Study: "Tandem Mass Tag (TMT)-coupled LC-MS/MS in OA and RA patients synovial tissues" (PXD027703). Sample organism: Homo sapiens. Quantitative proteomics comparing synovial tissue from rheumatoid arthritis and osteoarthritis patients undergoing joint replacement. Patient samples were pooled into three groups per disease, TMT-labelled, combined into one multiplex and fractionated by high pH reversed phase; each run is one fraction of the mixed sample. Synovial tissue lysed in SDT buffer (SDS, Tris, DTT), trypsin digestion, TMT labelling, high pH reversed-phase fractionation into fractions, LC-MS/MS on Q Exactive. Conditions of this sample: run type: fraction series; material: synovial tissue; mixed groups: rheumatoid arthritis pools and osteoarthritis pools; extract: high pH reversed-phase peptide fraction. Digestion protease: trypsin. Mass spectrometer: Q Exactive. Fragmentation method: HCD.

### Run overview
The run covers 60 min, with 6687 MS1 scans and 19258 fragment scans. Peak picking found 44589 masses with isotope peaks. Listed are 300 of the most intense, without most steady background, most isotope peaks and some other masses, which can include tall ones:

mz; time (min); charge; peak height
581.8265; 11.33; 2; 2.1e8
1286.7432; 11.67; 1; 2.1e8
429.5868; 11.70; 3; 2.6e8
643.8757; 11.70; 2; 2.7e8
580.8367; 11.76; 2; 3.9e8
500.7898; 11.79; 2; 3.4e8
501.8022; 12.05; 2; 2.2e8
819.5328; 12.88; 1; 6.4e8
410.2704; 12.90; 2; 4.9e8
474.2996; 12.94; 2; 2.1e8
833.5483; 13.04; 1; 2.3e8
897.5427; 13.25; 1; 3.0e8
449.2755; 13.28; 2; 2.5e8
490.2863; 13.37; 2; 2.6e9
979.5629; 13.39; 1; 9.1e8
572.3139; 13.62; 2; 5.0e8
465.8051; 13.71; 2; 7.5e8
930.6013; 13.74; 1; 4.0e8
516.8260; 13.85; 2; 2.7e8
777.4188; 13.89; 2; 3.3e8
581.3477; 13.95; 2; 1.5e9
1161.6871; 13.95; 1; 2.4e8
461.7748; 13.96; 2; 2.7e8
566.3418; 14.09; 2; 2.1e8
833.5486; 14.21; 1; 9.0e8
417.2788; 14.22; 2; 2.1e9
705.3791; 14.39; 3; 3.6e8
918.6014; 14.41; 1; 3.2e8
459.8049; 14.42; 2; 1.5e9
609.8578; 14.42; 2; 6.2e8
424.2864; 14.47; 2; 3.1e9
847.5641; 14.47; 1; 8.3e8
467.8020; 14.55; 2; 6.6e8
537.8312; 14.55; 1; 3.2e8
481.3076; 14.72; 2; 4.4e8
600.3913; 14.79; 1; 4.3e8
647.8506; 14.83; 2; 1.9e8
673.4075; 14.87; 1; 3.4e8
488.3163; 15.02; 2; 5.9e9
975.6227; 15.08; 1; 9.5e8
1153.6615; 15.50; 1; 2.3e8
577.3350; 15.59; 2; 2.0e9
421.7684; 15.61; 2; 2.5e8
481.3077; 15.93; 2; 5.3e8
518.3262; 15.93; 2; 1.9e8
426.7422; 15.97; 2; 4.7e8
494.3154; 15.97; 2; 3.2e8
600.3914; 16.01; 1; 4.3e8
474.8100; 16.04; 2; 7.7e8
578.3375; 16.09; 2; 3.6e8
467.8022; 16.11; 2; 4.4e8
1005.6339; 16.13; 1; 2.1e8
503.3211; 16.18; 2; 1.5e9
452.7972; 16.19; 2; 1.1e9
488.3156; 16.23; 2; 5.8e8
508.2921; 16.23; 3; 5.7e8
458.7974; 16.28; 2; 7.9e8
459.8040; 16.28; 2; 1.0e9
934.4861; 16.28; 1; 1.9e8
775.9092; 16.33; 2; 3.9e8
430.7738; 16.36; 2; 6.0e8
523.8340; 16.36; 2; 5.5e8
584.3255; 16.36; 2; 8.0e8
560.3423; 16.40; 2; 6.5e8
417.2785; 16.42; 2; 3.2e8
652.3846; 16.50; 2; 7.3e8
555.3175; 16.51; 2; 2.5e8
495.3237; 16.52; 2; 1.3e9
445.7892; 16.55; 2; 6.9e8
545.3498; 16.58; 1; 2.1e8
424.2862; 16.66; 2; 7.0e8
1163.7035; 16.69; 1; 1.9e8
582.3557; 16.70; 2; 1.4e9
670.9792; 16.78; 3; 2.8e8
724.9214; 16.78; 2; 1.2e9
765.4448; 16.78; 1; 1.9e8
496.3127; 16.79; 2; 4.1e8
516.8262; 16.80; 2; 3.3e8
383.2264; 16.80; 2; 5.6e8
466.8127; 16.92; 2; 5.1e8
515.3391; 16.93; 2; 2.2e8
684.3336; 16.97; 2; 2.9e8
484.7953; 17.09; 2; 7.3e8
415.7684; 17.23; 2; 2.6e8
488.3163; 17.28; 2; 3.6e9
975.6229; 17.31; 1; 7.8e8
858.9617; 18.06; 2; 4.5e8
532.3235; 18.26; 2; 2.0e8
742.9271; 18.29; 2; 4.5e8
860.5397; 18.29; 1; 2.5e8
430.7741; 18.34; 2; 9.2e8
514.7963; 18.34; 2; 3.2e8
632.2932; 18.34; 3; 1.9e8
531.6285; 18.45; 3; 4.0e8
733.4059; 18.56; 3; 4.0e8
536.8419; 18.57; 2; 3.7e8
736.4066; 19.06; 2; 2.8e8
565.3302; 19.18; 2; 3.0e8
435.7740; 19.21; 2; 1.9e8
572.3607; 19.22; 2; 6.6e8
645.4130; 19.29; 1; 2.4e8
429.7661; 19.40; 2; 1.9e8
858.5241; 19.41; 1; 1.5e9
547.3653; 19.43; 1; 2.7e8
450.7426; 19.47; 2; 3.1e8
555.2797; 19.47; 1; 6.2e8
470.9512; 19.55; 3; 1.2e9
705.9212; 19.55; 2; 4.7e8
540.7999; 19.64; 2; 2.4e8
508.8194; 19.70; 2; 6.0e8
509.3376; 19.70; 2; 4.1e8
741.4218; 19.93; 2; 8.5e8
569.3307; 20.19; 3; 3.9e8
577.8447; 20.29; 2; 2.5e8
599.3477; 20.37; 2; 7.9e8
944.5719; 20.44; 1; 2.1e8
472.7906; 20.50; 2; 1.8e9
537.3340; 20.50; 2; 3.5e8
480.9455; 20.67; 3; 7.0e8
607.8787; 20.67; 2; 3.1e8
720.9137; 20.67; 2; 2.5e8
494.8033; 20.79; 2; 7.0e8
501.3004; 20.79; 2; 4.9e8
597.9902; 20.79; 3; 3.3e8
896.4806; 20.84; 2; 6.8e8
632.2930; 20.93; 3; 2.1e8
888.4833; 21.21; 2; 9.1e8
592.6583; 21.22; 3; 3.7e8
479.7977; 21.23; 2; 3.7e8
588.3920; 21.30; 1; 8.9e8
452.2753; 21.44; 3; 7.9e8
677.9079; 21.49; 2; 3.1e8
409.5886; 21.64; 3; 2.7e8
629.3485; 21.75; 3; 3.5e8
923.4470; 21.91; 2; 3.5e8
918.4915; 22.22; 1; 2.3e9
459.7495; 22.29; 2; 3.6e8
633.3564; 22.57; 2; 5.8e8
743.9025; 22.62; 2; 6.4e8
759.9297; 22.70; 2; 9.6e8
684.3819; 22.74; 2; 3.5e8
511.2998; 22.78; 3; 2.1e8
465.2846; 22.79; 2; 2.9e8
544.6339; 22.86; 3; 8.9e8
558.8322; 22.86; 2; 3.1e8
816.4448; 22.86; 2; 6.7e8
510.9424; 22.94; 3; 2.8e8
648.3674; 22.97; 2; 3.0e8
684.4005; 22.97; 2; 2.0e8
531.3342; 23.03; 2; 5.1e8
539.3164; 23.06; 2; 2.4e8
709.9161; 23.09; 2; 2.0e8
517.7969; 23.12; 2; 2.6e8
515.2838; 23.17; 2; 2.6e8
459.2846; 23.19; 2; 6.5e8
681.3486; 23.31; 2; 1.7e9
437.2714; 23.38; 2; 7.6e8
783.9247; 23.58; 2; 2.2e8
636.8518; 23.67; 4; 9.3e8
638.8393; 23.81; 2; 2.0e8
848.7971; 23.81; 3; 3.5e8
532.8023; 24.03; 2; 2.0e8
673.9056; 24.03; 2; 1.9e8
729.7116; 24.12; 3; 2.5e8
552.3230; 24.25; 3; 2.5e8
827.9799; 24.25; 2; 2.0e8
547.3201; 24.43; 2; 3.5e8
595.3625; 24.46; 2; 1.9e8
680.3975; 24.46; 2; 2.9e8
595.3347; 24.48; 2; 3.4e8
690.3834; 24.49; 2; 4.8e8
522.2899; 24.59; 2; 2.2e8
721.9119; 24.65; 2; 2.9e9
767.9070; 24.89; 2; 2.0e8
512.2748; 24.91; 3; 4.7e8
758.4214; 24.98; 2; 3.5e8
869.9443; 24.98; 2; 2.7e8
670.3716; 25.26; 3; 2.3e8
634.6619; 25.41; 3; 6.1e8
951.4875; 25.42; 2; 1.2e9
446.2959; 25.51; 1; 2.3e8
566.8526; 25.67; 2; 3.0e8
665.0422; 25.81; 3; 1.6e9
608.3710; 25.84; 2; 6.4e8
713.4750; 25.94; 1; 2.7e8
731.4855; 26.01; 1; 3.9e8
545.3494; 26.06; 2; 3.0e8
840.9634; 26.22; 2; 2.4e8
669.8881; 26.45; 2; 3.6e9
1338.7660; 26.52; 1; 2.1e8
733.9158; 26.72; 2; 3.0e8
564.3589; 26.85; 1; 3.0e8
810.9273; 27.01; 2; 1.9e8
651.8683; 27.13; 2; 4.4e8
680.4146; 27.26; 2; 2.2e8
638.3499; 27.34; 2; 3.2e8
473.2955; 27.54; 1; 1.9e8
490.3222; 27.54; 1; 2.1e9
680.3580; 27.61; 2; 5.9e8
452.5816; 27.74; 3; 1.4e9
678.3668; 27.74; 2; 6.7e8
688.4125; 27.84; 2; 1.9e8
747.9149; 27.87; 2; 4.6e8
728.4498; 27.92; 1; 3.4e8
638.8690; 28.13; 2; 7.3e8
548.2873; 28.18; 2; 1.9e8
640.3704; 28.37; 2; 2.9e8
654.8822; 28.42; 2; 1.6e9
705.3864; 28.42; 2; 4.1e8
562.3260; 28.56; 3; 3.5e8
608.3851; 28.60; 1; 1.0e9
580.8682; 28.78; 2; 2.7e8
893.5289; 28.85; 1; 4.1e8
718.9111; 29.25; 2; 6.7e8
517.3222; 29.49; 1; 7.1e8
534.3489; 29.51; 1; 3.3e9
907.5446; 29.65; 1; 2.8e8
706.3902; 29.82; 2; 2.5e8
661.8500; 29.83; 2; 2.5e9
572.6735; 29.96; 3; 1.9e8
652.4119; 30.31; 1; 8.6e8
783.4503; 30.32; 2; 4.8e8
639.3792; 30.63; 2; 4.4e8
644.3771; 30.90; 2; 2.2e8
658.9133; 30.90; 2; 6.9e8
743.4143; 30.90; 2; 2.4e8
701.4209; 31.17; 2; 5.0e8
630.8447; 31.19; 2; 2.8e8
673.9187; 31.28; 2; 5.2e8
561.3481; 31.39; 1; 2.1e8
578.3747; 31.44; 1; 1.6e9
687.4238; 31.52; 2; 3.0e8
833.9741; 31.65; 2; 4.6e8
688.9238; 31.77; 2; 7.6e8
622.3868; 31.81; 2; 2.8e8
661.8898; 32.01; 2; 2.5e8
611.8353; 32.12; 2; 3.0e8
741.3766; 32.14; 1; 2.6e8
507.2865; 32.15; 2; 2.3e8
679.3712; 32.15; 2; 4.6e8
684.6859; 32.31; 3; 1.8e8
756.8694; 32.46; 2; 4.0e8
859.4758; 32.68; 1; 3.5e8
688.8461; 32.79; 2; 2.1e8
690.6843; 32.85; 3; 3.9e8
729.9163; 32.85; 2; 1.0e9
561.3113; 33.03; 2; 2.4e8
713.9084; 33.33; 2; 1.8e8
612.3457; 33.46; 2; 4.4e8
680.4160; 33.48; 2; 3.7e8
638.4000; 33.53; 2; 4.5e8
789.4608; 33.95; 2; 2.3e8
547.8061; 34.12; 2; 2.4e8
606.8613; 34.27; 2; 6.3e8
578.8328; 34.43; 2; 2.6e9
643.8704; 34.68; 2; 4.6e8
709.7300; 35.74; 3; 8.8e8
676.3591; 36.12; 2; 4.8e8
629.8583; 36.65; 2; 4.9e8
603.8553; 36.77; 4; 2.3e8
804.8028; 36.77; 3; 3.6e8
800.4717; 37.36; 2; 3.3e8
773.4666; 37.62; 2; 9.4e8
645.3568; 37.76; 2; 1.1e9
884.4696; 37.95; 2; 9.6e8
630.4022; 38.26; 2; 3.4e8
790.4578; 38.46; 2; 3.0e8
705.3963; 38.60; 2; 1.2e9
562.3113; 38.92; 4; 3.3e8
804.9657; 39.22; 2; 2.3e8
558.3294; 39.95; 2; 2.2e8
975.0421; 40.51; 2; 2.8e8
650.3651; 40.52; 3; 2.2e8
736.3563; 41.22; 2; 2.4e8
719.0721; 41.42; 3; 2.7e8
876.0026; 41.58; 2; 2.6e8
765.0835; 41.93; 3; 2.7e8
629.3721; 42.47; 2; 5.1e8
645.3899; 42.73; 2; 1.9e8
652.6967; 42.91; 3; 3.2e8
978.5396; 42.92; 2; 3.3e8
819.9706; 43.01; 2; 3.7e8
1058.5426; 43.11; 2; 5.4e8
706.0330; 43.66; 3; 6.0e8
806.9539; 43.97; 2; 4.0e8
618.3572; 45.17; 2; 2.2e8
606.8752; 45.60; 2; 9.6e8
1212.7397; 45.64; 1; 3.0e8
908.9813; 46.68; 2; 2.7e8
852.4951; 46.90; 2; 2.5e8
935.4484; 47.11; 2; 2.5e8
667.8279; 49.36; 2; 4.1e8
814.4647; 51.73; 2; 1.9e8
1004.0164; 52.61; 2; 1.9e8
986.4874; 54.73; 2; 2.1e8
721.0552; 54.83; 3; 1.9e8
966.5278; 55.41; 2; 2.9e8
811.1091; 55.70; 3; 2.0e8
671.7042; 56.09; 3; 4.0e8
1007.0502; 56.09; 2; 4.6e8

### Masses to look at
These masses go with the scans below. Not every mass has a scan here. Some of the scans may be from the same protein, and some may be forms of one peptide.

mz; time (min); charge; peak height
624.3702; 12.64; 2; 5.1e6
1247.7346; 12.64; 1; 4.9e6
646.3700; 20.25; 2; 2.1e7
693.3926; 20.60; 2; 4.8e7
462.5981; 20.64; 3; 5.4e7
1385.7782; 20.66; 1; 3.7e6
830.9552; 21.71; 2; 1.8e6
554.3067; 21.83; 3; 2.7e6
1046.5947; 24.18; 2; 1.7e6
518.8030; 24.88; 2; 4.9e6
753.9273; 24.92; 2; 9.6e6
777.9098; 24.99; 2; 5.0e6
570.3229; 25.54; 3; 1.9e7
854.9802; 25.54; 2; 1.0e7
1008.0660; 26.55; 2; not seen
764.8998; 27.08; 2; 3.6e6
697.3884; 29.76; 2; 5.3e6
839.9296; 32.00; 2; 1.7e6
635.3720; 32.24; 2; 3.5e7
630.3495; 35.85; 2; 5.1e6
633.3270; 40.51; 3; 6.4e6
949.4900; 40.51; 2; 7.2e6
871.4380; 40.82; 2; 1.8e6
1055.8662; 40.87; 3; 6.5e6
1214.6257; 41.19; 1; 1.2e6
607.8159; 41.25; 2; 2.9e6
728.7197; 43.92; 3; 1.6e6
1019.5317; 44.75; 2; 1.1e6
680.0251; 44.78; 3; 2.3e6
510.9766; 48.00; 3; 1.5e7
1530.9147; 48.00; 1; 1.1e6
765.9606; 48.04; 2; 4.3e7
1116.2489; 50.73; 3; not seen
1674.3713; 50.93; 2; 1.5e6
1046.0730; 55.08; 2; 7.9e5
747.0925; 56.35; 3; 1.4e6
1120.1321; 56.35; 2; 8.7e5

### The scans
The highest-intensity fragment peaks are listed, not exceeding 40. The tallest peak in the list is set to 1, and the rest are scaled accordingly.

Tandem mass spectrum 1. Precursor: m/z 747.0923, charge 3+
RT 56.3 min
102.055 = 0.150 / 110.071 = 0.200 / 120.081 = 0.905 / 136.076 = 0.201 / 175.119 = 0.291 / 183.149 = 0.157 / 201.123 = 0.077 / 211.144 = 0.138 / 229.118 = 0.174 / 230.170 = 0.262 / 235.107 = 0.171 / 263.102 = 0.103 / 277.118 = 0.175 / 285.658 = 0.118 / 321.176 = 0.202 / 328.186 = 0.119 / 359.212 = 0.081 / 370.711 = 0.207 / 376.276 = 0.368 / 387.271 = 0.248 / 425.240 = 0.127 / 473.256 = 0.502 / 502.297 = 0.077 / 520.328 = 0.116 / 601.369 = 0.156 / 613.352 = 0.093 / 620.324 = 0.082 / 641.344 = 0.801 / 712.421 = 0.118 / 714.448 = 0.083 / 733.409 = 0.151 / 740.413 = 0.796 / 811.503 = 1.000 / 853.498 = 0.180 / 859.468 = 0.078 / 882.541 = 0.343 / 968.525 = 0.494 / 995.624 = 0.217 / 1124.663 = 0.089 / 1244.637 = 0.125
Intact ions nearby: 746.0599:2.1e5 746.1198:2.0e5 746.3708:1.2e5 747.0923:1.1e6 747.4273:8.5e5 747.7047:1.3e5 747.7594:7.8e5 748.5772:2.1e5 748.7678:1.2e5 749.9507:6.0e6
Call: [TMT6plex]-ENPAVIDFELAPIVDLVR, probability 99%
Peak identities: immonium E (102.055); immonium F (120.081); y1 (175.119); PI-CO internal (183.149); ID-CO internal (201.123); PI internal (211.144); ID internal (229.118); cleaved tag (230.170); DF-CO internal (235.107); DF internal (263.102); FE internal (277.118); VID internal (328.186); b1 (359.212); y3 (387.271); PIVD internal (425.240); b2 (473.256); y4 (502.297); y5 (601.369); a4 (613.352); b4 (641.344); a5 (712.421); y6 (714.448); b5 (740.413); y7 (811.503); b6 (853.498); y8 (882.541); b7 (968.525); y9 (995.624); y10 (1124.663); b9 (1244.637)

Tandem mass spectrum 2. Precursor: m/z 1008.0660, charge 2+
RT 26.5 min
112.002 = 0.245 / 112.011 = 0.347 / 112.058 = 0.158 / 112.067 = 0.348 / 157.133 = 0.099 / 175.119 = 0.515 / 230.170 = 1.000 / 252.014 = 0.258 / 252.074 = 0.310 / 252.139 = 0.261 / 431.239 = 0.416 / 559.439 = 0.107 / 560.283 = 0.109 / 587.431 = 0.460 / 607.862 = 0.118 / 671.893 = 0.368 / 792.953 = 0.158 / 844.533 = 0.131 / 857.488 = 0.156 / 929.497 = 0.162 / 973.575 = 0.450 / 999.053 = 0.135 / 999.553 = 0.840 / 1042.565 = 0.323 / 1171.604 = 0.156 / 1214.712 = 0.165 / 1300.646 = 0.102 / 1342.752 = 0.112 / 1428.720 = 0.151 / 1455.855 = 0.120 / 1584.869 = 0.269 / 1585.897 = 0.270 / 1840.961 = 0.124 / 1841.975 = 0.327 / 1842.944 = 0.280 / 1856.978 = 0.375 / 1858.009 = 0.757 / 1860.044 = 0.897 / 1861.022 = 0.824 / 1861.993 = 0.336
Call: [TMT6plex]-K[TMT6plex]QEELQQLEQQR, probability 99%
Peak identities: y1 (175.119); cleaved tag (230.170); y3 (431.239); a1 (559.439); y4 (560.283); b1 (587.431); b6(2+) (607.862); b7(2+) (671.893); b9(2+) (792.953); b3 (844.533); y7 (929.497); b4 (973.575); precursor-H2O(2+) (999.053); precursor-NH3(2+) (999.553); y8 (1042.565); y9 (1171.604); b6 (1214.712); y10 (1300.646); b7 (1342.752); y11 (1428.720); b8 (1455.855); b9 (1584.869)

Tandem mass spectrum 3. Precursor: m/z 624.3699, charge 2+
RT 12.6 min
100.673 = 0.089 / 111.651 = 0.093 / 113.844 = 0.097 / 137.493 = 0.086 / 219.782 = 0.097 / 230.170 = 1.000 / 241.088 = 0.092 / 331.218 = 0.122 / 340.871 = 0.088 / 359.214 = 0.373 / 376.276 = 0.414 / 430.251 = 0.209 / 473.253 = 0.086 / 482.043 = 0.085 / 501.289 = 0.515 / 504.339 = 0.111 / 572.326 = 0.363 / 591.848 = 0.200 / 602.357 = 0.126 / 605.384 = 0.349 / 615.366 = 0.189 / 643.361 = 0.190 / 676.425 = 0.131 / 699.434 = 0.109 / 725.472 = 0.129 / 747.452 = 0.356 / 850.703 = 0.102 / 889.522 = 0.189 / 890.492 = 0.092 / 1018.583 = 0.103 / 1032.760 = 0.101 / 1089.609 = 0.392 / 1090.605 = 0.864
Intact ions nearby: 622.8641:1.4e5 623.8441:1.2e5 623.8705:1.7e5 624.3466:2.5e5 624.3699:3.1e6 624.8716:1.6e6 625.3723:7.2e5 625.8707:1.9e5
Call: [TMT6plex]-EAAAATQK[TMT6plex], probability 99%
Peak identities: cleaved tag (230.170); a1 (331.218); b1 (359.214); y1 (376.276); b2 (430.251); b3 (501.289); y2 (504.339); b4 (572.326); y3 (605.384); precursor-H2O(2+) (615.366); b5 (643.361); y4 (676.425); y5 (747.452)

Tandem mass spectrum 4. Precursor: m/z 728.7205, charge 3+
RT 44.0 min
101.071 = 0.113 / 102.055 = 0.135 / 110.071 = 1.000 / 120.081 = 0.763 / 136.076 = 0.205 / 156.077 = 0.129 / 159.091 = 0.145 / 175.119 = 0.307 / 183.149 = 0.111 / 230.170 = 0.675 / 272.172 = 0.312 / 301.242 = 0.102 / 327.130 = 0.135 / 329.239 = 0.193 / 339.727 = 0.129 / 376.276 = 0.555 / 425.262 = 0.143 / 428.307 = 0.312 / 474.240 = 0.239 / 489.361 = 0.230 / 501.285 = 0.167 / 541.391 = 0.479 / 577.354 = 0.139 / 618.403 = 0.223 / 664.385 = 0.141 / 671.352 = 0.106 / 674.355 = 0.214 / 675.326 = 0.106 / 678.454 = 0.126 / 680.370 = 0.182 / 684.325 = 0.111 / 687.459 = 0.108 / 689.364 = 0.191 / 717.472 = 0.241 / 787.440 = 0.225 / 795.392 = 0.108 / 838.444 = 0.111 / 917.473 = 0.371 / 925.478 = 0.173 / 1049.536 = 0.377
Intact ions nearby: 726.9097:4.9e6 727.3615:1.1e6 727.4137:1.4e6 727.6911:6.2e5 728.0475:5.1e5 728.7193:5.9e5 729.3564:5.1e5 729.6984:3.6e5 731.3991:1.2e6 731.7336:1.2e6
Call: [TMT6plex]-EN[Deamidated]SLLFDPLSSSSSNK[TMT6plex], probability 98%
Peak identities: immonium E (102.055); immonium F (120.081); cleaved tag (230.170); y1 (376.276); b2 (474.240); y3 (577.354); y4 (664.385); b4 (674.355); b5 (787.440); y6 (838.444); y7 (925.478); b7 (1049.536)

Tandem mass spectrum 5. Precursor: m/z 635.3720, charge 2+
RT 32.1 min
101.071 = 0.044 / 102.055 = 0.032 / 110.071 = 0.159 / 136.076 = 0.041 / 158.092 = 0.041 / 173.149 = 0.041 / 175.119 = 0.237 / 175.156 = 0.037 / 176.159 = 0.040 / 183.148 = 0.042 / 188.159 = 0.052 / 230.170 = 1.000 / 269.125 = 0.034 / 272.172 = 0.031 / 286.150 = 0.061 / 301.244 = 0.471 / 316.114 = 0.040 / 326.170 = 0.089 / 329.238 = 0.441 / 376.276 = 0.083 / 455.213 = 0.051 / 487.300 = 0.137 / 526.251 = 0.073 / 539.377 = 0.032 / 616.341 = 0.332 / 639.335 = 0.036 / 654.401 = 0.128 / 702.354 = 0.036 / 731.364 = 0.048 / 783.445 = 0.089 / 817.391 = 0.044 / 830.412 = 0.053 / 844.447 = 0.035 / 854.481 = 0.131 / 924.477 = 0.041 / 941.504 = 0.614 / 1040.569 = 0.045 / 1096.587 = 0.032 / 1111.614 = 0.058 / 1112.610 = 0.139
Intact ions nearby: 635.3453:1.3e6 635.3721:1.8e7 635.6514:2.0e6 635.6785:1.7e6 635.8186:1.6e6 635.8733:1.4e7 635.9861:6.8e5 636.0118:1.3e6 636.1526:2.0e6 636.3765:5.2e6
Call: [TMT6plex]-VPLDEALQR, probability 99%
Peak identities: immonium Q (101.071); immonium E (102.055); y1-NH3 (158.092); y1 (175.119); cleaved tag (230.170); y2-NH3 (286.150); a1 (301.244); DEA internal (316.114); PLD internal (326.170); b1 (329.238); PLDE internal (455.213); y4 (487.300); PLDEA internal (526.251); b3 (539.377); y5 (616.341); PLDEAL internal (639.335); b4 (654.401); y6 (731.364); b5 (783.445); y7 (844.447); b6 (854.481); y8-NH3 (924.477); y8 (941.504)

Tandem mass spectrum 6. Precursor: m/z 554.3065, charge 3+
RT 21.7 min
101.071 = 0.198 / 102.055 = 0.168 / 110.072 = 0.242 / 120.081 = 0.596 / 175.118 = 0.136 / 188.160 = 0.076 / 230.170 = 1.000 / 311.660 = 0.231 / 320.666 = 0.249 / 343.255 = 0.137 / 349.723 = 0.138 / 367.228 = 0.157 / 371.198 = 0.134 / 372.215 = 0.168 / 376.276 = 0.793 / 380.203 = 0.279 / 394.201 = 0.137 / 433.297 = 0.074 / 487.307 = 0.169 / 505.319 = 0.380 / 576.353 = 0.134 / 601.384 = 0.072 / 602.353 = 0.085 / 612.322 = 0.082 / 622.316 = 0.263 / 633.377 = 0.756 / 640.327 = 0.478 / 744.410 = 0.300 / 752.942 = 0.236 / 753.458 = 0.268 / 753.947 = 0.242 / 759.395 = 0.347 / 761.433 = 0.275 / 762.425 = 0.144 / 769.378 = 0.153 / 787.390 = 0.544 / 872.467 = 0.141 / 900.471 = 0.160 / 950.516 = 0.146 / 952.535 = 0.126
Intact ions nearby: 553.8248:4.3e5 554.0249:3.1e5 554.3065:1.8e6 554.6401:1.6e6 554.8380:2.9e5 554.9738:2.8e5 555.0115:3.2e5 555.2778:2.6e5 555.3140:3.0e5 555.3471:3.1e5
Call: [TMT6plex]-HEGSFIQGAEK[TMT6plex], probability 99%
Peak identities: immonium Q (101.071); immonium E (102.055); immonium H (110.072); immonium F (120.081); cleaved tag (230.170); b4-H2O(2+) (311.660); b4(2+) (320.666); b1 (367.228); y5-H2O(2+) (372.215); y1 (376.276); b5(2+) (394.201); y2-H2O (487.307); y2 (505.319); y3 (576.353); b4-H2O (622.316); y4 (633.377); b4 (640.327); y5-NH3 (744.410); a5 (759.395); y5 (761.433); b5-H2O (769.378); b5 (787.390); b6 (900.471)

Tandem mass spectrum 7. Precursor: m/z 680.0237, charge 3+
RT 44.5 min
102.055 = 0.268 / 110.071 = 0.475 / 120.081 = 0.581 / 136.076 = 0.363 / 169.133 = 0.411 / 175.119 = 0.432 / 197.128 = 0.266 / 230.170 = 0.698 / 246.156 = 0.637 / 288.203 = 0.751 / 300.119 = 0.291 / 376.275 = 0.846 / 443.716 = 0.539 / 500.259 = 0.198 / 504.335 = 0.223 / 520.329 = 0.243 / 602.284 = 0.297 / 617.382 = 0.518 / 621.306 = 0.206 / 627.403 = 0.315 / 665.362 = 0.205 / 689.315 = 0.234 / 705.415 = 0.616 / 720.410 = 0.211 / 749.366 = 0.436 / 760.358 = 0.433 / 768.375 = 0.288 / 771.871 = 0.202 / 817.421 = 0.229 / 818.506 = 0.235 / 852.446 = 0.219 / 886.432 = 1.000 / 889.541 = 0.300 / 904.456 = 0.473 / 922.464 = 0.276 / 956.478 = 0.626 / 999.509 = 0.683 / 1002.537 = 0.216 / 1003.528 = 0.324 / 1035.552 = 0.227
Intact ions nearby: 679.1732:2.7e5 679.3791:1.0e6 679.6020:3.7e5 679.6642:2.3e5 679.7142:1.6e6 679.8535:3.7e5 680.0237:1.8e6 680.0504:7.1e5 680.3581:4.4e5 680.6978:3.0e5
Call: [TMT6plex]-VQSGSESVIQEYVDLR, probability 90%
Peak identities: immonium E (102.055); immonium Y (136.076); y1 (175.119); cleaved tag (230.170); y2 (288.203); y5 (665.362); b6 (817.421); b7 (904.456); y7 (922.464); b8 (1003.528); y8 (1035.552)

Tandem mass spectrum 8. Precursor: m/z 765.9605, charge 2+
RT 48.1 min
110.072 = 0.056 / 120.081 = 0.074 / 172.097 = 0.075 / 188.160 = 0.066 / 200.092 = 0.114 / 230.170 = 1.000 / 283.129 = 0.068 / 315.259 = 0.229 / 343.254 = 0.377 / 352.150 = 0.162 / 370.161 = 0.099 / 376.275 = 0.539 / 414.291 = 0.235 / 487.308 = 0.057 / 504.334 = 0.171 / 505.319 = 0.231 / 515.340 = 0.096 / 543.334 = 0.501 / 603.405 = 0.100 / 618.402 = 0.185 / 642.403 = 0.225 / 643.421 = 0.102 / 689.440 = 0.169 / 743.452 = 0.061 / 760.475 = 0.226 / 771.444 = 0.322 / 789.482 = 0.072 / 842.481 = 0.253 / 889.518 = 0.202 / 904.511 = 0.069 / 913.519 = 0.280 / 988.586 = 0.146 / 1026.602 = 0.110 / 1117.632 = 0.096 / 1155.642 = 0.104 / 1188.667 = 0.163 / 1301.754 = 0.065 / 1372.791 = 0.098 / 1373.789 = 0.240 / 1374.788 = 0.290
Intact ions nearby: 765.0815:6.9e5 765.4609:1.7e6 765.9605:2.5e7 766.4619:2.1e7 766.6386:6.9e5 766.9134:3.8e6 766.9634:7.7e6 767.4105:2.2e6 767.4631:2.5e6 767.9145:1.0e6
Call: [TMT6plex]-LAEVEAALEK[TMT6plex], probability 99%
Peak identities: cleaved tag (230.170); a1 (315.259); b1 (343.254); y1 (376.275); b2 (414.291); y2-H2O (487.308); y2 (505.319); a3 (515.340); b3 (543.334); y3 (618.402); b4 (642.403); y4 (689.440); y5-NH3 (743.452); y5 (760.475); b5 (771.444); b6 (842.481); y6 (889.518); b7 (913.519); y7 (988.586); b8 (1026.602); y8 (1117.632); b9 (1155.642); y9 (1188.667)

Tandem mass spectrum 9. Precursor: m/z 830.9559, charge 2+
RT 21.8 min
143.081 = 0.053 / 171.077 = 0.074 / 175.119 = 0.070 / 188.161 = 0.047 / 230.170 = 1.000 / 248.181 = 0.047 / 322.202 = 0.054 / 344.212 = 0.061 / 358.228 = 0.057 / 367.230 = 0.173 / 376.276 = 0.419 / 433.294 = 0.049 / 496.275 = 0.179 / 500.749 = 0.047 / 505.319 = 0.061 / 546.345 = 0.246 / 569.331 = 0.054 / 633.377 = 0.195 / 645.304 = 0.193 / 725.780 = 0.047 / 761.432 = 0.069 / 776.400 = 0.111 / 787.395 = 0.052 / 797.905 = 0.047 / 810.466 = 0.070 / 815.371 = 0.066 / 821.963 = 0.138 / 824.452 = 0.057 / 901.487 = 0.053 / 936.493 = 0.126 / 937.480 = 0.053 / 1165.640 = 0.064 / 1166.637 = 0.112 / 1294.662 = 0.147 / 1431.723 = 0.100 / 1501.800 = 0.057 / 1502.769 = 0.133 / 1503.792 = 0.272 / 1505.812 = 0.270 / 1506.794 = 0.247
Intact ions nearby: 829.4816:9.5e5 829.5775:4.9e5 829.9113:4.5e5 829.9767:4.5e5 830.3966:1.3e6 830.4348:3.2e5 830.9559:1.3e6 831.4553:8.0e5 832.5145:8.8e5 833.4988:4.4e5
Same neutral mass as scan 6, in a different charge state and at about the same time. Recurring here: that scan's b1, b5, y1, y2, y4 and y5.
Call: [TMT6plex]-HEGSFIQGAEK[TMT6plex], probability 99%
Peak identities: cleaved tag (230.170); b1 (367.230); y1 (376.276); b2 (496.275); y2 (505.319); y4 (633.377); y5 (761.432); b5 (787.395); y9 (1165.640)

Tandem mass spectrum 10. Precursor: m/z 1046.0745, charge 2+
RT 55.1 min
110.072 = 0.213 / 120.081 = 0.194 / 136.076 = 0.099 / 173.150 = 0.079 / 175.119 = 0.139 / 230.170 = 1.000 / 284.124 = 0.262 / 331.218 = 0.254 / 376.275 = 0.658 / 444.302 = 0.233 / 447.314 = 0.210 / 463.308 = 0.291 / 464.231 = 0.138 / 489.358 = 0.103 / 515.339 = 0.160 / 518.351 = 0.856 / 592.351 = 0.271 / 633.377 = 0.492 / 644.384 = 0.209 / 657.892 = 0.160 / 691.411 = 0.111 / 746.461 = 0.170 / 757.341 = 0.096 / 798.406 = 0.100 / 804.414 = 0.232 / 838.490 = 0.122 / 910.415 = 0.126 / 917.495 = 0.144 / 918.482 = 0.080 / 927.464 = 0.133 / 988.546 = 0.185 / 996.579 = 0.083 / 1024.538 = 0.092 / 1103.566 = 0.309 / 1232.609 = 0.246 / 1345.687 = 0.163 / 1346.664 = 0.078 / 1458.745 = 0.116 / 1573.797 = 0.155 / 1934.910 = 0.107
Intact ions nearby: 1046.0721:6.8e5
Call: [TMT6plex]-TIAEC[Carbamidomethyl]LADELIN[Deamidated]AAK[TMT6plex], probability 99%
Peak identities: cleaved tag (230.170); b1 (331.218); y1 (376.275); b2 (444.302); y2 (447.314); b3 (515.339); y3 (518.351); y4 (633.377); b4 (644.384); y5 (746.461); b5 (804.414); b6 (917.495); b8 (1103.566); b9 (1232.609); b10 (1345.687); b12 (1573.797)

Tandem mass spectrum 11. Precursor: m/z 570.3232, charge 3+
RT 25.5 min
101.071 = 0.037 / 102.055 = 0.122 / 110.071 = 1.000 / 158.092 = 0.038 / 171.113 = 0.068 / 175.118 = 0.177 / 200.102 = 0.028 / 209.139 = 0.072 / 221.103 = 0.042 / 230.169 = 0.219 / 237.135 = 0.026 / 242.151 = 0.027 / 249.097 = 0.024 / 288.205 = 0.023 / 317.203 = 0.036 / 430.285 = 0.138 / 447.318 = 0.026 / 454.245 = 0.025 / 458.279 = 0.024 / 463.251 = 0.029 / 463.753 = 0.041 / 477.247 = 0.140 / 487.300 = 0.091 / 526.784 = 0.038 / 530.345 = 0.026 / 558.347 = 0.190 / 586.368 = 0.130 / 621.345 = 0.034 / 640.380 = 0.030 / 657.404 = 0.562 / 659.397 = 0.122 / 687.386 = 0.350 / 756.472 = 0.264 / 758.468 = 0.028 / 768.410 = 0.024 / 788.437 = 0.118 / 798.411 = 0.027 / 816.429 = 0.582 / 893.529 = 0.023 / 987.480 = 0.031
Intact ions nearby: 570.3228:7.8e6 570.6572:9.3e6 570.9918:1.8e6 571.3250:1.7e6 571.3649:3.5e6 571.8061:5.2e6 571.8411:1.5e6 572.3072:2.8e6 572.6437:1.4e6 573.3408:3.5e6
Call: [TMT6plex]-SLQEEHVAVAQLR, probability 99%
Peak identities: immonium Q (101.071); immonium E (102.055); immonium H (110.071); y1-NH3 (158.092); VA internal (171.113); y1 (175.118); AQ internal (200.102); HV-CO internal (209.139); cleaved tag (230.169); HV internal (237.135); LQ internal (242.151); y2 (288.205); b1 (317.203); b2 (430.285); b6(2+) (477.247); y4 (487.300); b7(2+) (526.784); a3 (530.345); b3 (558.347); y5 (586.368); y6-NH3 (640.380); y6 (657.404); a4 (659.397); b4 (687.386); y7 (756.472); a5 (788.437); b5-H2O (798.411); b5 (816.429); y8 (893.529)

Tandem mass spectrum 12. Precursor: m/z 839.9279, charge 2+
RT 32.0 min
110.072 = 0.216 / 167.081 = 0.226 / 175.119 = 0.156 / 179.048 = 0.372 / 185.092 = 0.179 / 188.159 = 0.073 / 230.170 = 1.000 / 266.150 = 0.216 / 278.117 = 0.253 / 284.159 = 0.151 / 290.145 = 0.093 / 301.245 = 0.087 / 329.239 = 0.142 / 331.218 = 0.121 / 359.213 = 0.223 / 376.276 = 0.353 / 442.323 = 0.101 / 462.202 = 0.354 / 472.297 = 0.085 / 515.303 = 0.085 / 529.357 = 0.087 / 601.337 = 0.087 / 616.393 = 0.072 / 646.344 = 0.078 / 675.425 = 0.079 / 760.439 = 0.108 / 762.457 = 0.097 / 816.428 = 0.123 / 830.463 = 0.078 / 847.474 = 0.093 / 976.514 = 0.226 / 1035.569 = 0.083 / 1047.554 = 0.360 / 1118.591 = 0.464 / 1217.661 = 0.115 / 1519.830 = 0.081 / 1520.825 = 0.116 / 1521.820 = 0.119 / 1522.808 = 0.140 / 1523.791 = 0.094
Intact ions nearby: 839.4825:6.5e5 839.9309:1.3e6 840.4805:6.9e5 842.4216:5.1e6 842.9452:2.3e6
Call: [TMT6plex]-VLSSSGSEAAVPSVC[Carbamidomethyl], probability 99%
Peak identities: y1 (179.048); cleaved tag (230.170); VPS-H2O internal (266.150); y2 (278.117); VPS internal (284.159); a1 (301.245); b1 (329.239); b2 (442.323); y4 (462.202); b3 (529.357); b4 (616.393); b6 (760.439); b7 (847.474); b8 (976.514); b9 (1047.554); b10 (1118.591); b11 (1217.661)

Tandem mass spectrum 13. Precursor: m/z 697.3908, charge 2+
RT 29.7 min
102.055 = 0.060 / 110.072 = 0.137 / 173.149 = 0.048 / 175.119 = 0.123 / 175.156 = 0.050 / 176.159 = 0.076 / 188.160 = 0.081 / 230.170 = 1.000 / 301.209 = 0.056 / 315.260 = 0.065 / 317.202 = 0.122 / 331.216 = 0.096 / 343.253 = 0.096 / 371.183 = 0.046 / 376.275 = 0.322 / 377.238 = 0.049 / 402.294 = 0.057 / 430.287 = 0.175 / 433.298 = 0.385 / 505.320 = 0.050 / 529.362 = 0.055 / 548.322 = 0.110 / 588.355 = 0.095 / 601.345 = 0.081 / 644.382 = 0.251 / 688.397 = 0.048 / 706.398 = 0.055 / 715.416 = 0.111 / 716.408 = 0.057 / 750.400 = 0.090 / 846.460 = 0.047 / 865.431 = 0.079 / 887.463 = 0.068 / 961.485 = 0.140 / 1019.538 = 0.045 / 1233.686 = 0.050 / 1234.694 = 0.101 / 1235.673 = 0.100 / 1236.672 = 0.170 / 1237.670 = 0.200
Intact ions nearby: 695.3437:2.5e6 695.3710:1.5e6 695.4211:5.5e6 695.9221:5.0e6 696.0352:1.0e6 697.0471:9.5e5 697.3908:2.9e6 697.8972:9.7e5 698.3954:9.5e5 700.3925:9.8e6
Call: [TMT6plex]-LSVDMENK[TMT6plex], probability 98%
Peak identities: immonium E (102.055); cleaved tag (230.170); a1 (315.260); b1 (343.253); y1 (376.275); a2 (402.294); b2 (430.287); b3 (529.362); y3-H2O (601.345); b4 (644.382); precursor-H2O(2+) (688.397); y4 (750.400); y5 (865.431)

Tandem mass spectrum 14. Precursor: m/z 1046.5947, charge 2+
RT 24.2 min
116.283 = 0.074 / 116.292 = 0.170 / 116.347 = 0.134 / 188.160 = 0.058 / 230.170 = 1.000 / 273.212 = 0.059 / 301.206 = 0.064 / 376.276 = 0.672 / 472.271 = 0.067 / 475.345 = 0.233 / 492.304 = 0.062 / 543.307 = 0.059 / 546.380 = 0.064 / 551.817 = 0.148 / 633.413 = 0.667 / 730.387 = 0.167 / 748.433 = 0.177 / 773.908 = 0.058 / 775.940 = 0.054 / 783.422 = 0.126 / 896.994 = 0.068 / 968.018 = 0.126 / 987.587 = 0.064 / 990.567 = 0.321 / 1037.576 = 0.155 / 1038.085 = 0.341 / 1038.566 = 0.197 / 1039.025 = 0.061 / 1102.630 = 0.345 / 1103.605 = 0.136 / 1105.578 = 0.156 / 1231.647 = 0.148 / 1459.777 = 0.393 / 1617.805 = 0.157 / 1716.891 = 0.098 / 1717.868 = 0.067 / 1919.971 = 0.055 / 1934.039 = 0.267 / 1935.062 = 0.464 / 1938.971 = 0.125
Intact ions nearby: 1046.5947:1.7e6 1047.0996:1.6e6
Call: [TMT6plex]-AGNASK[TMT6plex]DEIDSAVK[TMT6plex], probability 99%
Peak identities: cleaved tag (230.170); a1 (273.212); b1 (301.206); y1 (376.276); b3 (472.271); y2 (475.345); b4 (543.307); y3 (546.380); b7(2+) (551.817); y4 (633.413); b10(2+) (730.387); y5 (748.433); b11(2+) (773.908); b6 (987.587); y7 (990.567); precursor-H2O(2+) (1037.576); precursor-NH3(2+) (1038.085); b7 (1102.630); y8 (1105.578); b8 (1231.647); b10 (1459.777); b13 (1716.891)

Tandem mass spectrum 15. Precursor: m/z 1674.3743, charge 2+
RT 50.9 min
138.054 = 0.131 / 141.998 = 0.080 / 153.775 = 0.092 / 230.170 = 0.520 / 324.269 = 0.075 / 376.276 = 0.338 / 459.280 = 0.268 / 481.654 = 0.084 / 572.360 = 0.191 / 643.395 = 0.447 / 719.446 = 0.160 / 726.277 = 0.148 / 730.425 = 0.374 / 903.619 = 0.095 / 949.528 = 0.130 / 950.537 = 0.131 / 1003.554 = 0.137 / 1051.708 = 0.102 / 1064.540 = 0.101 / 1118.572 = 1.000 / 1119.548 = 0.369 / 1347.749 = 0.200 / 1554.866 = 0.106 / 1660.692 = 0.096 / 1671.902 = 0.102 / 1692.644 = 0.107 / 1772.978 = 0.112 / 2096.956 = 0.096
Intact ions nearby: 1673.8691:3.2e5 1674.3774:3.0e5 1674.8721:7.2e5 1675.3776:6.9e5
Call: [TMT6plex]-TQLASWSDPTEETGPVAGILDTETLEK[TMT6plex] picked at isotope +1, probability 90%
Peak identities: cleaved tag (230.170); y1 (376.276); b2 (459.280); b3 (572.360); b4 (643.395); y4 (719.446); b5 (730.425); y6 (949.528); y6 13C (950.537); b7 (1003.554); b8 (1118.572); y10 (1347.749); y15 (1772.978)

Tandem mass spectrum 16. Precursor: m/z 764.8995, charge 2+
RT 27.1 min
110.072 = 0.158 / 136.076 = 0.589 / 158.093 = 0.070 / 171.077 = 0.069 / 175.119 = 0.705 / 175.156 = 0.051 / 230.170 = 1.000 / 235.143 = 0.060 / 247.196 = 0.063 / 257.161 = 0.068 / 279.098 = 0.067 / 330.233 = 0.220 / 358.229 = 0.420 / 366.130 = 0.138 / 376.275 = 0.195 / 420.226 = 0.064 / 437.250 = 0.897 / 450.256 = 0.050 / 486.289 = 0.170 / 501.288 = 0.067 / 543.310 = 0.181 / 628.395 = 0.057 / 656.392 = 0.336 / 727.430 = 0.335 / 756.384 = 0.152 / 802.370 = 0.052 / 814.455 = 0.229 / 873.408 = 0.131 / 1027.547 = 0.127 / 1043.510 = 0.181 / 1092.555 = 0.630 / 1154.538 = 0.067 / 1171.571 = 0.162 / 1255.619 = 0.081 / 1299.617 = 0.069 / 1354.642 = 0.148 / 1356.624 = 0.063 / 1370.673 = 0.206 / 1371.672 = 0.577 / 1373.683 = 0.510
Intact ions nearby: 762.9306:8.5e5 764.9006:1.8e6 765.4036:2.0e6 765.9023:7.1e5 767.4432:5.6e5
Call: [TMT6plex]-QQGLASYDYVR, probability 99%
Peak identities: immonium Y (136.076); y1-NH3 (158.093); y1 (175.119); cleaved tag (230.170); y2-NH3 (257.161); YD internal (279.098); a1 (330.233); b1 (358.229); SYD internal (366.130); y3-NH3 (420.226); y3 (437.250); b2 (486.289); b3 (543.310); a4 (628.395); b4 (656.392); b5 (727.430); precursor-NH3(2+) (756.384); y6 (802.370); b6 (814.455); y7 (873.408); y9 (1043.510); b8 (1092.555); y10-NH3 (1154.538); y10 (1171.571); b9 (1255.619)

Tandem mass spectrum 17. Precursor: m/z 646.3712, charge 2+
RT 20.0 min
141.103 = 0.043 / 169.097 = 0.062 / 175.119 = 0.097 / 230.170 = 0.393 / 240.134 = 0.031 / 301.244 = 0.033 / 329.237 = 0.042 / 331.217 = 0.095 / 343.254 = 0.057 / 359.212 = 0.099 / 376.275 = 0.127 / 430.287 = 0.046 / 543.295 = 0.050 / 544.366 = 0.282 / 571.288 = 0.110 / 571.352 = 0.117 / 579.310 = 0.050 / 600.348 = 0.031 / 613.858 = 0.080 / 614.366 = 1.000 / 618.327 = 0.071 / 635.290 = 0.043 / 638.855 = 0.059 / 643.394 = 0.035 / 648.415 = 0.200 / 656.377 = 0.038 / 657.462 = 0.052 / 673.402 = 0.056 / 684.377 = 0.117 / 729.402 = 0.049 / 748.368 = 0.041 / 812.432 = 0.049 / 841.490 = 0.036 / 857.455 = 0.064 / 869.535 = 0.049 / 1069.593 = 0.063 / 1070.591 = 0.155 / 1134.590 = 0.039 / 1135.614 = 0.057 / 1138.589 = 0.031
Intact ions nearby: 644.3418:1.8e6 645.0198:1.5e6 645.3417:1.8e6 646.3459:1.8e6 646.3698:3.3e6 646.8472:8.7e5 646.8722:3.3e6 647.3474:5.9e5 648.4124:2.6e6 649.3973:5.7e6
Call: [TMT6plex]-EM[Oxidation]ELPAK[TMT6plex], probability 98%
Peak identities: cleaved tag (230.170); a1 (331.217); b1 (359.212); y1 (376.275); y2-NH3 (430.287); y3 (544.366); b3-CH4SO (571.288); b3 (635.290); b4-CH4SO (684.377); b4 (748.368)

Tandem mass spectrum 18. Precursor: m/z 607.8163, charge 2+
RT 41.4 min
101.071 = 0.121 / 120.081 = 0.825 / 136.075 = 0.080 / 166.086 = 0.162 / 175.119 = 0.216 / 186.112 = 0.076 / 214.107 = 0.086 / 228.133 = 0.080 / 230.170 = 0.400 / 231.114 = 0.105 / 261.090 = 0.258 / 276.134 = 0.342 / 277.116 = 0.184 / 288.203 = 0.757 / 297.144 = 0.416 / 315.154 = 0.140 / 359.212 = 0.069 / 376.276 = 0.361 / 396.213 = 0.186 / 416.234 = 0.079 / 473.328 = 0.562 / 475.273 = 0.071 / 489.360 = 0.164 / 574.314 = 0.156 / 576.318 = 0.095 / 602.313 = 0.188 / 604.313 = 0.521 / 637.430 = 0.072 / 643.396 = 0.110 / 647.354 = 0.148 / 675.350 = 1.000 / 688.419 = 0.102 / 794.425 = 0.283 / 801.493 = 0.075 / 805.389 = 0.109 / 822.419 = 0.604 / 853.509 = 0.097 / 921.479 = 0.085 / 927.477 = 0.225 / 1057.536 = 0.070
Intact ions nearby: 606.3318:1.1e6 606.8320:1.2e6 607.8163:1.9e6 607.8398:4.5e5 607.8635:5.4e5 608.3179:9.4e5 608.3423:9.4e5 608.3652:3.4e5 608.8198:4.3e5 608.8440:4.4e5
Call: [TMT6plex]-STGEAFVQF, probability 99%
Peak identities: immonium Q (101.071); immonium F (120.081); y1 (166.086); cleaved tag (230.170); y2-H2O (276.134); y2-NH3 (277.116); b3 (475.273); a4 (576.318); b4 (604.313); a5 (647.354); b5 (675.350); a6 (794.425); b6 (822.419); b7 (921.479)

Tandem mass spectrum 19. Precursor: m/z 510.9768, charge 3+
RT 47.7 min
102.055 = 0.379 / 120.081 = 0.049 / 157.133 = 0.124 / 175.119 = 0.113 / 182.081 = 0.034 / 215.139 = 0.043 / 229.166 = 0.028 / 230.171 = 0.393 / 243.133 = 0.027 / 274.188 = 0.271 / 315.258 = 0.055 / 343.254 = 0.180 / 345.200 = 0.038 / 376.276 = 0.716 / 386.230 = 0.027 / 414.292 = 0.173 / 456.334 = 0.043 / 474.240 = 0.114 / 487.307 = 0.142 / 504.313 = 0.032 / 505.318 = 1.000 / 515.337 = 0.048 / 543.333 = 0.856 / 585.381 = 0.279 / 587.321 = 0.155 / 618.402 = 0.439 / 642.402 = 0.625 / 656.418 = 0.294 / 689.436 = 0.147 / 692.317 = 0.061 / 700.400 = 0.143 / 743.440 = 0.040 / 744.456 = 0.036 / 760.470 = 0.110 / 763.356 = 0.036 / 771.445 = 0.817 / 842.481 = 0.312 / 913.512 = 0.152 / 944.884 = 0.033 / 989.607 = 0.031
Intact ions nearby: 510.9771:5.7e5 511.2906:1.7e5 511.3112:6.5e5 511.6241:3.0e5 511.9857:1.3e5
The same neutral mass as scan 8, at another charge and at about the same time. Shared peaks include scan 8's b5, b6, b7, y1, y2, y3, y4 and y5.
Call: [TMT6plex]-LAEVEAALEK[TMT6plex], probability 99%
Peak identities: immonium E (102.055); LE-CO internal (215.139); cleaved tag (230.171); LE internal (243.133); a1 (315.258); b1 (343.254); y1 (376.276); b2 (414.292); y2-H2O (487.307); y2 (505.318); a3 (515.337); b3 (543.333); y3 (618.402); b4 (642.402); y4 (689.436); y5 (760.470); b5 (771.445); b6 (842.481); b7 (913.512)

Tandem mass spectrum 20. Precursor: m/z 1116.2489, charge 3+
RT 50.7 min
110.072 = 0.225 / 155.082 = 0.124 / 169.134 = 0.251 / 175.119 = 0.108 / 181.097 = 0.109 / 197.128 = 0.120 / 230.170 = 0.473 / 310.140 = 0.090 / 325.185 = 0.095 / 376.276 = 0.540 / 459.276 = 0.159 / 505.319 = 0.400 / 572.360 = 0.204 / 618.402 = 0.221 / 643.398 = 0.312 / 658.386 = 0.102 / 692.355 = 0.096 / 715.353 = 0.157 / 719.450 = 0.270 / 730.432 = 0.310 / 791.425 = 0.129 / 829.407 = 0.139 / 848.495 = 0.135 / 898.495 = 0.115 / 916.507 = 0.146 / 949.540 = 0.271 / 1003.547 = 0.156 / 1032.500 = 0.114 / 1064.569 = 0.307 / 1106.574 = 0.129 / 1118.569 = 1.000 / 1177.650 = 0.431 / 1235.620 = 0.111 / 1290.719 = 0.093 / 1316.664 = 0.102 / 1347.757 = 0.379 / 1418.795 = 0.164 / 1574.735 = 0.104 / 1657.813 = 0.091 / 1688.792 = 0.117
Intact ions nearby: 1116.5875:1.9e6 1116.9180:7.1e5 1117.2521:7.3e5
Call: [TMT6plex]-TQLASWSDPTEETGPVAGILDTETLEK[TMT6plex], probability 99%
Peak identities: GP internal (155.082); PV-CO internal (169.134); PV internal (197.128); cleaved tag (230.170); GPVA internal (325.185); y1 (376.276); b2 (459.276); y2 (505.319); b3 (572.360); y3 (618.402); b4 (643.398); y4 (719.450); b5 (730.432); y5 (848.495); b6-H2O (898.495); b6 (916.507); y6 (949.540); b7 (1003.547); y7 (1064.569); y19-NH3(2+) (1106.574); b8 (1118.569); y8 (1177.650); b10 (1316.664); y10 (1347.757); y11 (1418.795)

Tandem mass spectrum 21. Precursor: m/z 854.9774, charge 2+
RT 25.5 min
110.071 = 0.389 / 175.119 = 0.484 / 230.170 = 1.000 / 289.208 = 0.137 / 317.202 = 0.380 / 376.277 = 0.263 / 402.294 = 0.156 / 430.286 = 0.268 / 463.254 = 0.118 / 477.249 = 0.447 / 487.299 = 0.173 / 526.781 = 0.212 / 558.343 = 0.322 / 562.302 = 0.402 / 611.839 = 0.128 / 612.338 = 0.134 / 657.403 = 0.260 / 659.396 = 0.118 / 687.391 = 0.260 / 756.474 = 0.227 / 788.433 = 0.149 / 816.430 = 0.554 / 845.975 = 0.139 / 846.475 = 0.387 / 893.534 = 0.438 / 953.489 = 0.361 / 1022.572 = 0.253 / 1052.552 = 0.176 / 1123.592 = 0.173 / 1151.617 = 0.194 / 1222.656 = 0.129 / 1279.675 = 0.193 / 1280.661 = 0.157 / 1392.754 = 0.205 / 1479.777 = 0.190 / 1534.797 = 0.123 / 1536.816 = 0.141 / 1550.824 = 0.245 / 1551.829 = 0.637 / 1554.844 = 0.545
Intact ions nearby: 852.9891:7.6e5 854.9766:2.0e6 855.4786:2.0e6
Same neutral mass as scan 11, in a different charge state and at about the same time. The peaks in common include scan 11's b5, b6(2+), b7(2+), y1, y4, y6, y7 and y8.
Call: [TMT6plex]-SLQEEHVAVAQLR, probability 99%
Peak identities: immonium H (110.071); y1 (175.119); cleaved tag (230.170); a1 (289.208); b1 (317.202); a2 (402.294); b2 (430.286); b6(2+) (477.249); y4 (487.299); b7(2+) (526.781); b3 (558.343); b8(2+) (562.302); b9(2+) (611.839); b9(2+) 13C (612.338); y6 (657.403); a4 (659.396); b4 (687.391); y7 (756.474); a5 (788.433); b5 (816.430); precursor-H2O(2+) (845.975); precursor-NH3(2+) (846.475); y8 (893.534); b6 (953.489); y9 (1022.572); b7 (1052.552); b8 (1123.592); y10 (1151.617); b9 (1222.656); y11 (1279.675); y12 (1392.754)

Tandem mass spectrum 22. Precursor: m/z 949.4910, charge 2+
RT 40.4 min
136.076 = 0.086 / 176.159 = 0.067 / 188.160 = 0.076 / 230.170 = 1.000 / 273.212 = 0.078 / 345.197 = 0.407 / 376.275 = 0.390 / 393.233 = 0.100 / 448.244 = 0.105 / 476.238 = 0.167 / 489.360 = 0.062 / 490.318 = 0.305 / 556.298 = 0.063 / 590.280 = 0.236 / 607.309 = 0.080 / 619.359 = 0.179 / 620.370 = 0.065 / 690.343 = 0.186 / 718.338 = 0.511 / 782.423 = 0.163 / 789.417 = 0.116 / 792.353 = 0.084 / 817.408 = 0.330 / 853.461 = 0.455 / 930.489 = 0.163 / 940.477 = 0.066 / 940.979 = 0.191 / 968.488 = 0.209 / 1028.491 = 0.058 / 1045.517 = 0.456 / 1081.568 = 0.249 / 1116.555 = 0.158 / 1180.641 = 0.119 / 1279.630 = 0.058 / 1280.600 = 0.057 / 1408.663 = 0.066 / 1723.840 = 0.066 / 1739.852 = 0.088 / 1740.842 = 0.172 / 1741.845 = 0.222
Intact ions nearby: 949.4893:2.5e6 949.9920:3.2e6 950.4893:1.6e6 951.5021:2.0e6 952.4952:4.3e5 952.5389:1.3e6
Call: [TMT6plex]-DMNQVLDAYENK[TMT6plex], probability 99%
Peak identities: immonium Y (136.076); cleaved tag (230.170); b1 (345.197); y1 (376.275); a2 (448.244); b2 (476.238); y2 (490.318); b3 (590.280); y3 (619.359); a4 (690.343); b4 (718.338); y4 (782.423); a5 (789.417); b5 (817.408); y5 (853.461); b6 (930.489); precursor-H2O(2+) (940.477); precursor-NH3(2+) (940.979); y6 (968.488); b7-NH3 (1028.491); b7 (1045.517); y7 (1081.568); b8 (1116.555); y8 (1180.641); b10 (1408.663)

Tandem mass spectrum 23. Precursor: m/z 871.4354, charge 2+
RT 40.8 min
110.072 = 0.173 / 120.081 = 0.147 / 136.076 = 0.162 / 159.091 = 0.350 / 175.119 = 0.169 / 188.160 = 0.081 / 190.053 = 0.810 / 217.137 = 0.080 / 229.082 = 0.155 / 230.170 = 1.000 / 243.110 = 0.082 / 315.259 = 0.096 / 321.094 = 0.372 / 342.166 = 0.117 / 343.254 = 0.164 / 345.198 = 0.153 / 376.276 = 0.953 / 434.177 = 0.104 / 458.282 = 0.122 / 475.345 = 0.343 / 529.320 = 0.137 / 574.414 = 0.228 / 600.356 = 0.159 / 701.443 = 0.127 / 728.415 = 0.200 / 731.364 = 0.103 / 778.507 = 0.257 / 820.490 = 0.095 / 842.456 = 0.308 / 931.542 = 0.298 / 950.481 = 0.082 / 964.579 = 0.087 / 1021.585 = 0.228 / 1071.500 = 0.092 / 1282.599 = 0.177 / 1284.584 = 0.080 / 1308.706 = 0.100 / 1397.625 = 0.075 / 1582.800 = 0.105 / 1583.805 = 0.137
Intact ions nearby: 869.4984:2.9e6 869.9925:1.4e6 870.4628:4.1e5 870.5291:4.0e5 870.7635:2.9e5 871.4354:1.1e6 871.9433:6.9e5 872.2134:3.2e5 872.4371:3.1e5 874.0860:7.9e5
Call: [Acetyl]-M[Oxidation]MLGTEGGEGFVVK[TMT6plex], probability 95%
Peak identities: immonium F (120.081); b1 (190.053); cleaved tag (230.170); b2 (321.094); y1 (376.276); b3 (434.177); y2 (475.345); y3 (574.414); y5 (778.507); y8 (1021.585); y11 (1308.706)

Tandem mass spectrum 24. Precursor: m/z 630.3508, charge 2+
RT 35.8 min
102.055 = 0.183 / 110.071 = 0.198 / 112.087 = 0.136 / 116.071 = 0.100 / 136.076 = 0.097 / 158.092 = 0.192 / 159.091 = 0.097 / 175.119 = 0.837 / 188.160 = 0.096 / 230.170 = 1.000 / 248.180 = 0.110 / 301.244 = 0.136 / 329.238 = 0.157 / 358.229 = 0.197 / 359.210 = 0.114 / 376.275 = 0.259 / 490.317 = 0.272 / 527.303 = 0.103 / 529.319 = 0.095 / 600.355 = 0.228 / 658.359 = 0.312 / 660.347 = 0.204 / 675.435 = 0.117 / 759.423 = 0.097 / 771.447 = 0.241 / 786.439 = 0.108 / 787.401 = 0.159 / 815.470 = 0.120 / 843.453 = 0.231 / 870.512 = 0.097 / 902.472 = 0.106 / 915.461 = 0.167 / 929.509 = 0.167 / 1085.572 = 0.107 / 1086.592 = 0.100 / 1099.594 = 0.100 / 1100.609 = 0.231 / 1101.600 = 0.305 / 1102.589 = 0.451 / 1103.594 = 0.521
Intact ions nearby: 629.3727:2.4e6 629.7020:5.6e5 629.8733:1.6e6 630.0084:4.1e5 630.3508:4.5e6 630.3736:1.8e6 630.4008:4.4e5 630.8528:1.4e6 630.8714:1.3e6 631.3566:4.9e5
Call: [TMT6plex]-QLEWGLER, probability 98%
Peak identities: immonium E (102.055); immonium R-NH3 (112.087); y1-NH3 (158.092); immonium W (159.091); y1 (175.119); cleaved tag (230.170); b1 (358.229); b3 (600.355); y5 (660.347); b4 (786.439); b5 (843.453); y7 (902.472)

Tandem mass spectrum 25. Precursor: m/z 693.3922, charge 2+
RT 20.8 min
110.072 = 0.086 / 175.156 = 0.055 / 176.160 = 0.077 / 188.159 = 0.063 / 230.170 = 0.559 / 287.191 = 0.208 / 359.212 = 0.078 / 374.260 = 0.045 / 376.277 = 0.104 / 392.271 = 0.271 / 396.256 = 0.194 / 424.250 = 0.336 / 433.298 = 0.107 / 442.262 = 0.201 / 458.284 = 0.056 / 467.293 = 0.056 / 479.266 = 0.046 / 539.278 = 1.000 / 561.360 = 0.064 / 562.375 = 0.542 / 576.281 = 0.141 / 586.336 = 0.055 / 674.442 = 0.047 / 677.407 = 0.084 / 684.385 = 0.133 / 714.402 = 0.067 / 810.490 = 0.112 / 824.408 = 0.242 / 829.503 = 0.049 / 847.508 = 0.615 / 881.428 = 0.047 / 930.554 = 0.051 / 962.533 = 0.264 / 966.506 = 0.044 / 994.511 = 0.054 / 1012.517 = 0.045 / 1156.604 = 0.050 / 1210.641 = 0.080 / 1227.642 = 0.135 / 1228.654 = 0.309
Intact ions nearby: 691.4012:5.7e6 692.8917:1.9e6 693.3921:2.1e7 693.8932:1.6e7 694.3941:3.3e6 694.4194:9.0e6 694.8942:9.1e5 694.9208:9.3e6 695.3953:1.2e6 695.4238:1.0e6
Call: [TMT6plex]-GHC[Carbamidomethyl]QLGQK[TMT6plex], probability 99%
Peak identities: immonium H (110.072); cleaved tag (230.170); b1 (287.191); y1 (376.277); a2 (396.256); b2 (424.250); y3 (561.360); y4 (674.442); precursor-H2O(2+) (684.385); y6 (962.533)

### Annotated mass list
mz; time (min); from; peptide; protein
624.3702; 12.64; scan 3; [TMT6plex]-EAAAATQK[TMT6plex]; PLEC
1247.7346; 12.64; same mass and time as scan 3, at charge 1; [TMT6plex]-EAAAATQK[TMT6plex]; PLEC
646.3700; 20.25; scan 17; [TMT6plex]-EM[Oxidation]ELPAK[TMT6plex]; PLEC
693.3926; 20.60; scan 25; [TMT6plex]-GHC[Carbamidomethyl]QLGQK[TMT6plex]; C6
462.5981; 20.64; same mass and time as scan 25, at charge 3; [TMT6plex]-GHC[Carbamidomethyl]QLGQK[TMT6plex]; C6
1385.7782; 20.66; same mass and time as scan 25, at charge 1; [TMT6plex]-GHC[Carbamidomethyl]QLGQK[TMT6plex]; C6
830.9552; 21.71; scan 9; [TMT6plex]-HEGSFIQGAEK[TMT6plex]; C6
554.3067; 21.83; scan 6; [TMT6plex]-HEGSFIQGAEK[TMT6plex]; C6
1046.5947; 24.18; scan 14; [TMT6plex]-AGNASK[TMT6plex]DEIDSAVK[TMT6plex]; WARS1
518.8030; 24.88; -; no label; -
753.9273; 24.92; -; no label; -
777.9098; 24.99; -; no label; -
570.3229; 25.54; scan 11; [TMT6plex]-SLQEEHVAVAQLR; PLEC
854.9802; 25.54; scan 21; [TMT6plex]-SLQEEHVAVAQLR; PLEC
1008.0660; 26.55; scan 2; [TMT6plex]-K[TMT6plex]QEELQQLEQQR; PLEC
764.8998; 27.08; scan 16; [TMT6plex]-QQGLASYDYVR; PLEC
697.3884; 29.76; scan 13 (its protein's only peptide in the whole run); [TMT6plex]-LSVDMENK[TMT6plex]; SAMD13 (rests on one peptide)
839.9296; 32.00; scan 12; [TMT6plex]-VLSSSGSEAAVPSVC[Carbamidomethyl]; PLEC
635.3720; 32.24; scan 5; [TMT6plex]-VPLDEALQR; PLEC
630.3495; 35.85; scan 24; [TMT6plex]-QLEWGLER; C6
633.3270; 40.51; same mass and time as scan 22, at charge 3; [TMT6plex]-DMNQVLDAYENK[TMT6plex]; WARS1
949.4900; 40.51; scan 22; [TMT6plex]-DMNQVLDAYENK[TMT6plex]; WARS1
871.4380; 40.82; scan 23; [Acetyl]-M[Oxidation]MLGTEGGEGFVVK[TMT6plex]; HNRNPH1
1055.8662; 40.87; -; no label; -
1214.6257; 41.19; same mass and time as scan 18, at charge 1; [TMT6plex]-STGEAFVQF; HNRNPH1 (or a close relative)
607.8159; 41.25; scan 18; [TMT6plex]-STGEAFVQF; HNRNPH1 (or a close relative)
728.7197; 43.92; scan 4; [TMT6plex]-EN[Deamidated]SLLFDPLSSSSSNK[TMT6plex]; ANPEP
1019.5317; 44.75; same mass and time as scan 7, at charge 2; [TMT6plex]-VQSGSESVIQEYVDLR; PLEC
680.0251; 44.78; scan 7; [TMT6plex]-VQSGSESVIQEYVDLR; PLEC
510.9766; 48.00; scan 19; [TMT6plex]-LAEVEAALEK[TMT6plex]; PLEC
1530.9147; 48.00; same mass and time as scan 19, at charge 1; [TMT6plex]-LAEVEAALEK[TMT6plex]; PLEC
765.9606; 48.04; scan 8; [TMT6plex]-LAEVEAALEK[TMT6plex]; PLEC
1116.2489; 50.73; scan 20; [TMT6plex]-TQLASWSDPTEETGPVAGILDTETLEK[TMT6plex]; PLEC
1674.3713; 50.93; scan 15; [TMT6plex]-TQLASWSDPTEETGPVAGILDTETLEK[TMT6plex] picked at isotope +1; PLEC
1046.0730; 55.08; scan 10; [TMT6plex]-TIAEC[Carbamidomethyl]LADELIN[Deamidated]AAK[TMT6plex]; RPS5
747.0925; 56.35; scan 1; [TMT6plex]-ENPAVIDFELAPIVDLVR; C6
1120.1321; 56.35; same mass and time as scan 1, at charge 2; [TMT6plex]-ENPAVIDFELAPIVDLVR; C6

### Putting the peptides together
- Scans 1, 6, 9, 24 and 25: 4 peptides of Complement component C6 (C6, P13671). These scans cover residues 429-439, 478-495, 771-778 and 842-849 of its 934 residues.
- Scans 2, 3, 5, 7, 8, 11, 12, 15, 16, 17, 19, 20 and 21: 10 peptides of Plectin (PLEC, Q15149). These scans cover residues 463-469, 978-992, 1442-1457, 1499-1508, 1732-1744, 1879-1886, 2706-2717, 3771-3781, 4402-4428 and 4543-4551 of its 4684 residues.
- Scans 14 and 22: 2 peptides of Tryptophan--tRNA ligase, cytoplasmic (WARS1, P23381). These scans cover residues 28-41 and 142-153 of its 471 residues.
- Scans 18 and 23: 2 peptides of Heterogeneous nuclear ribonucleoprotein H (HNRNPH1, P31943). These scans cover residues 1-14 and 151-159 of its 449 residues. 1 of the peptides could also come from a close relative.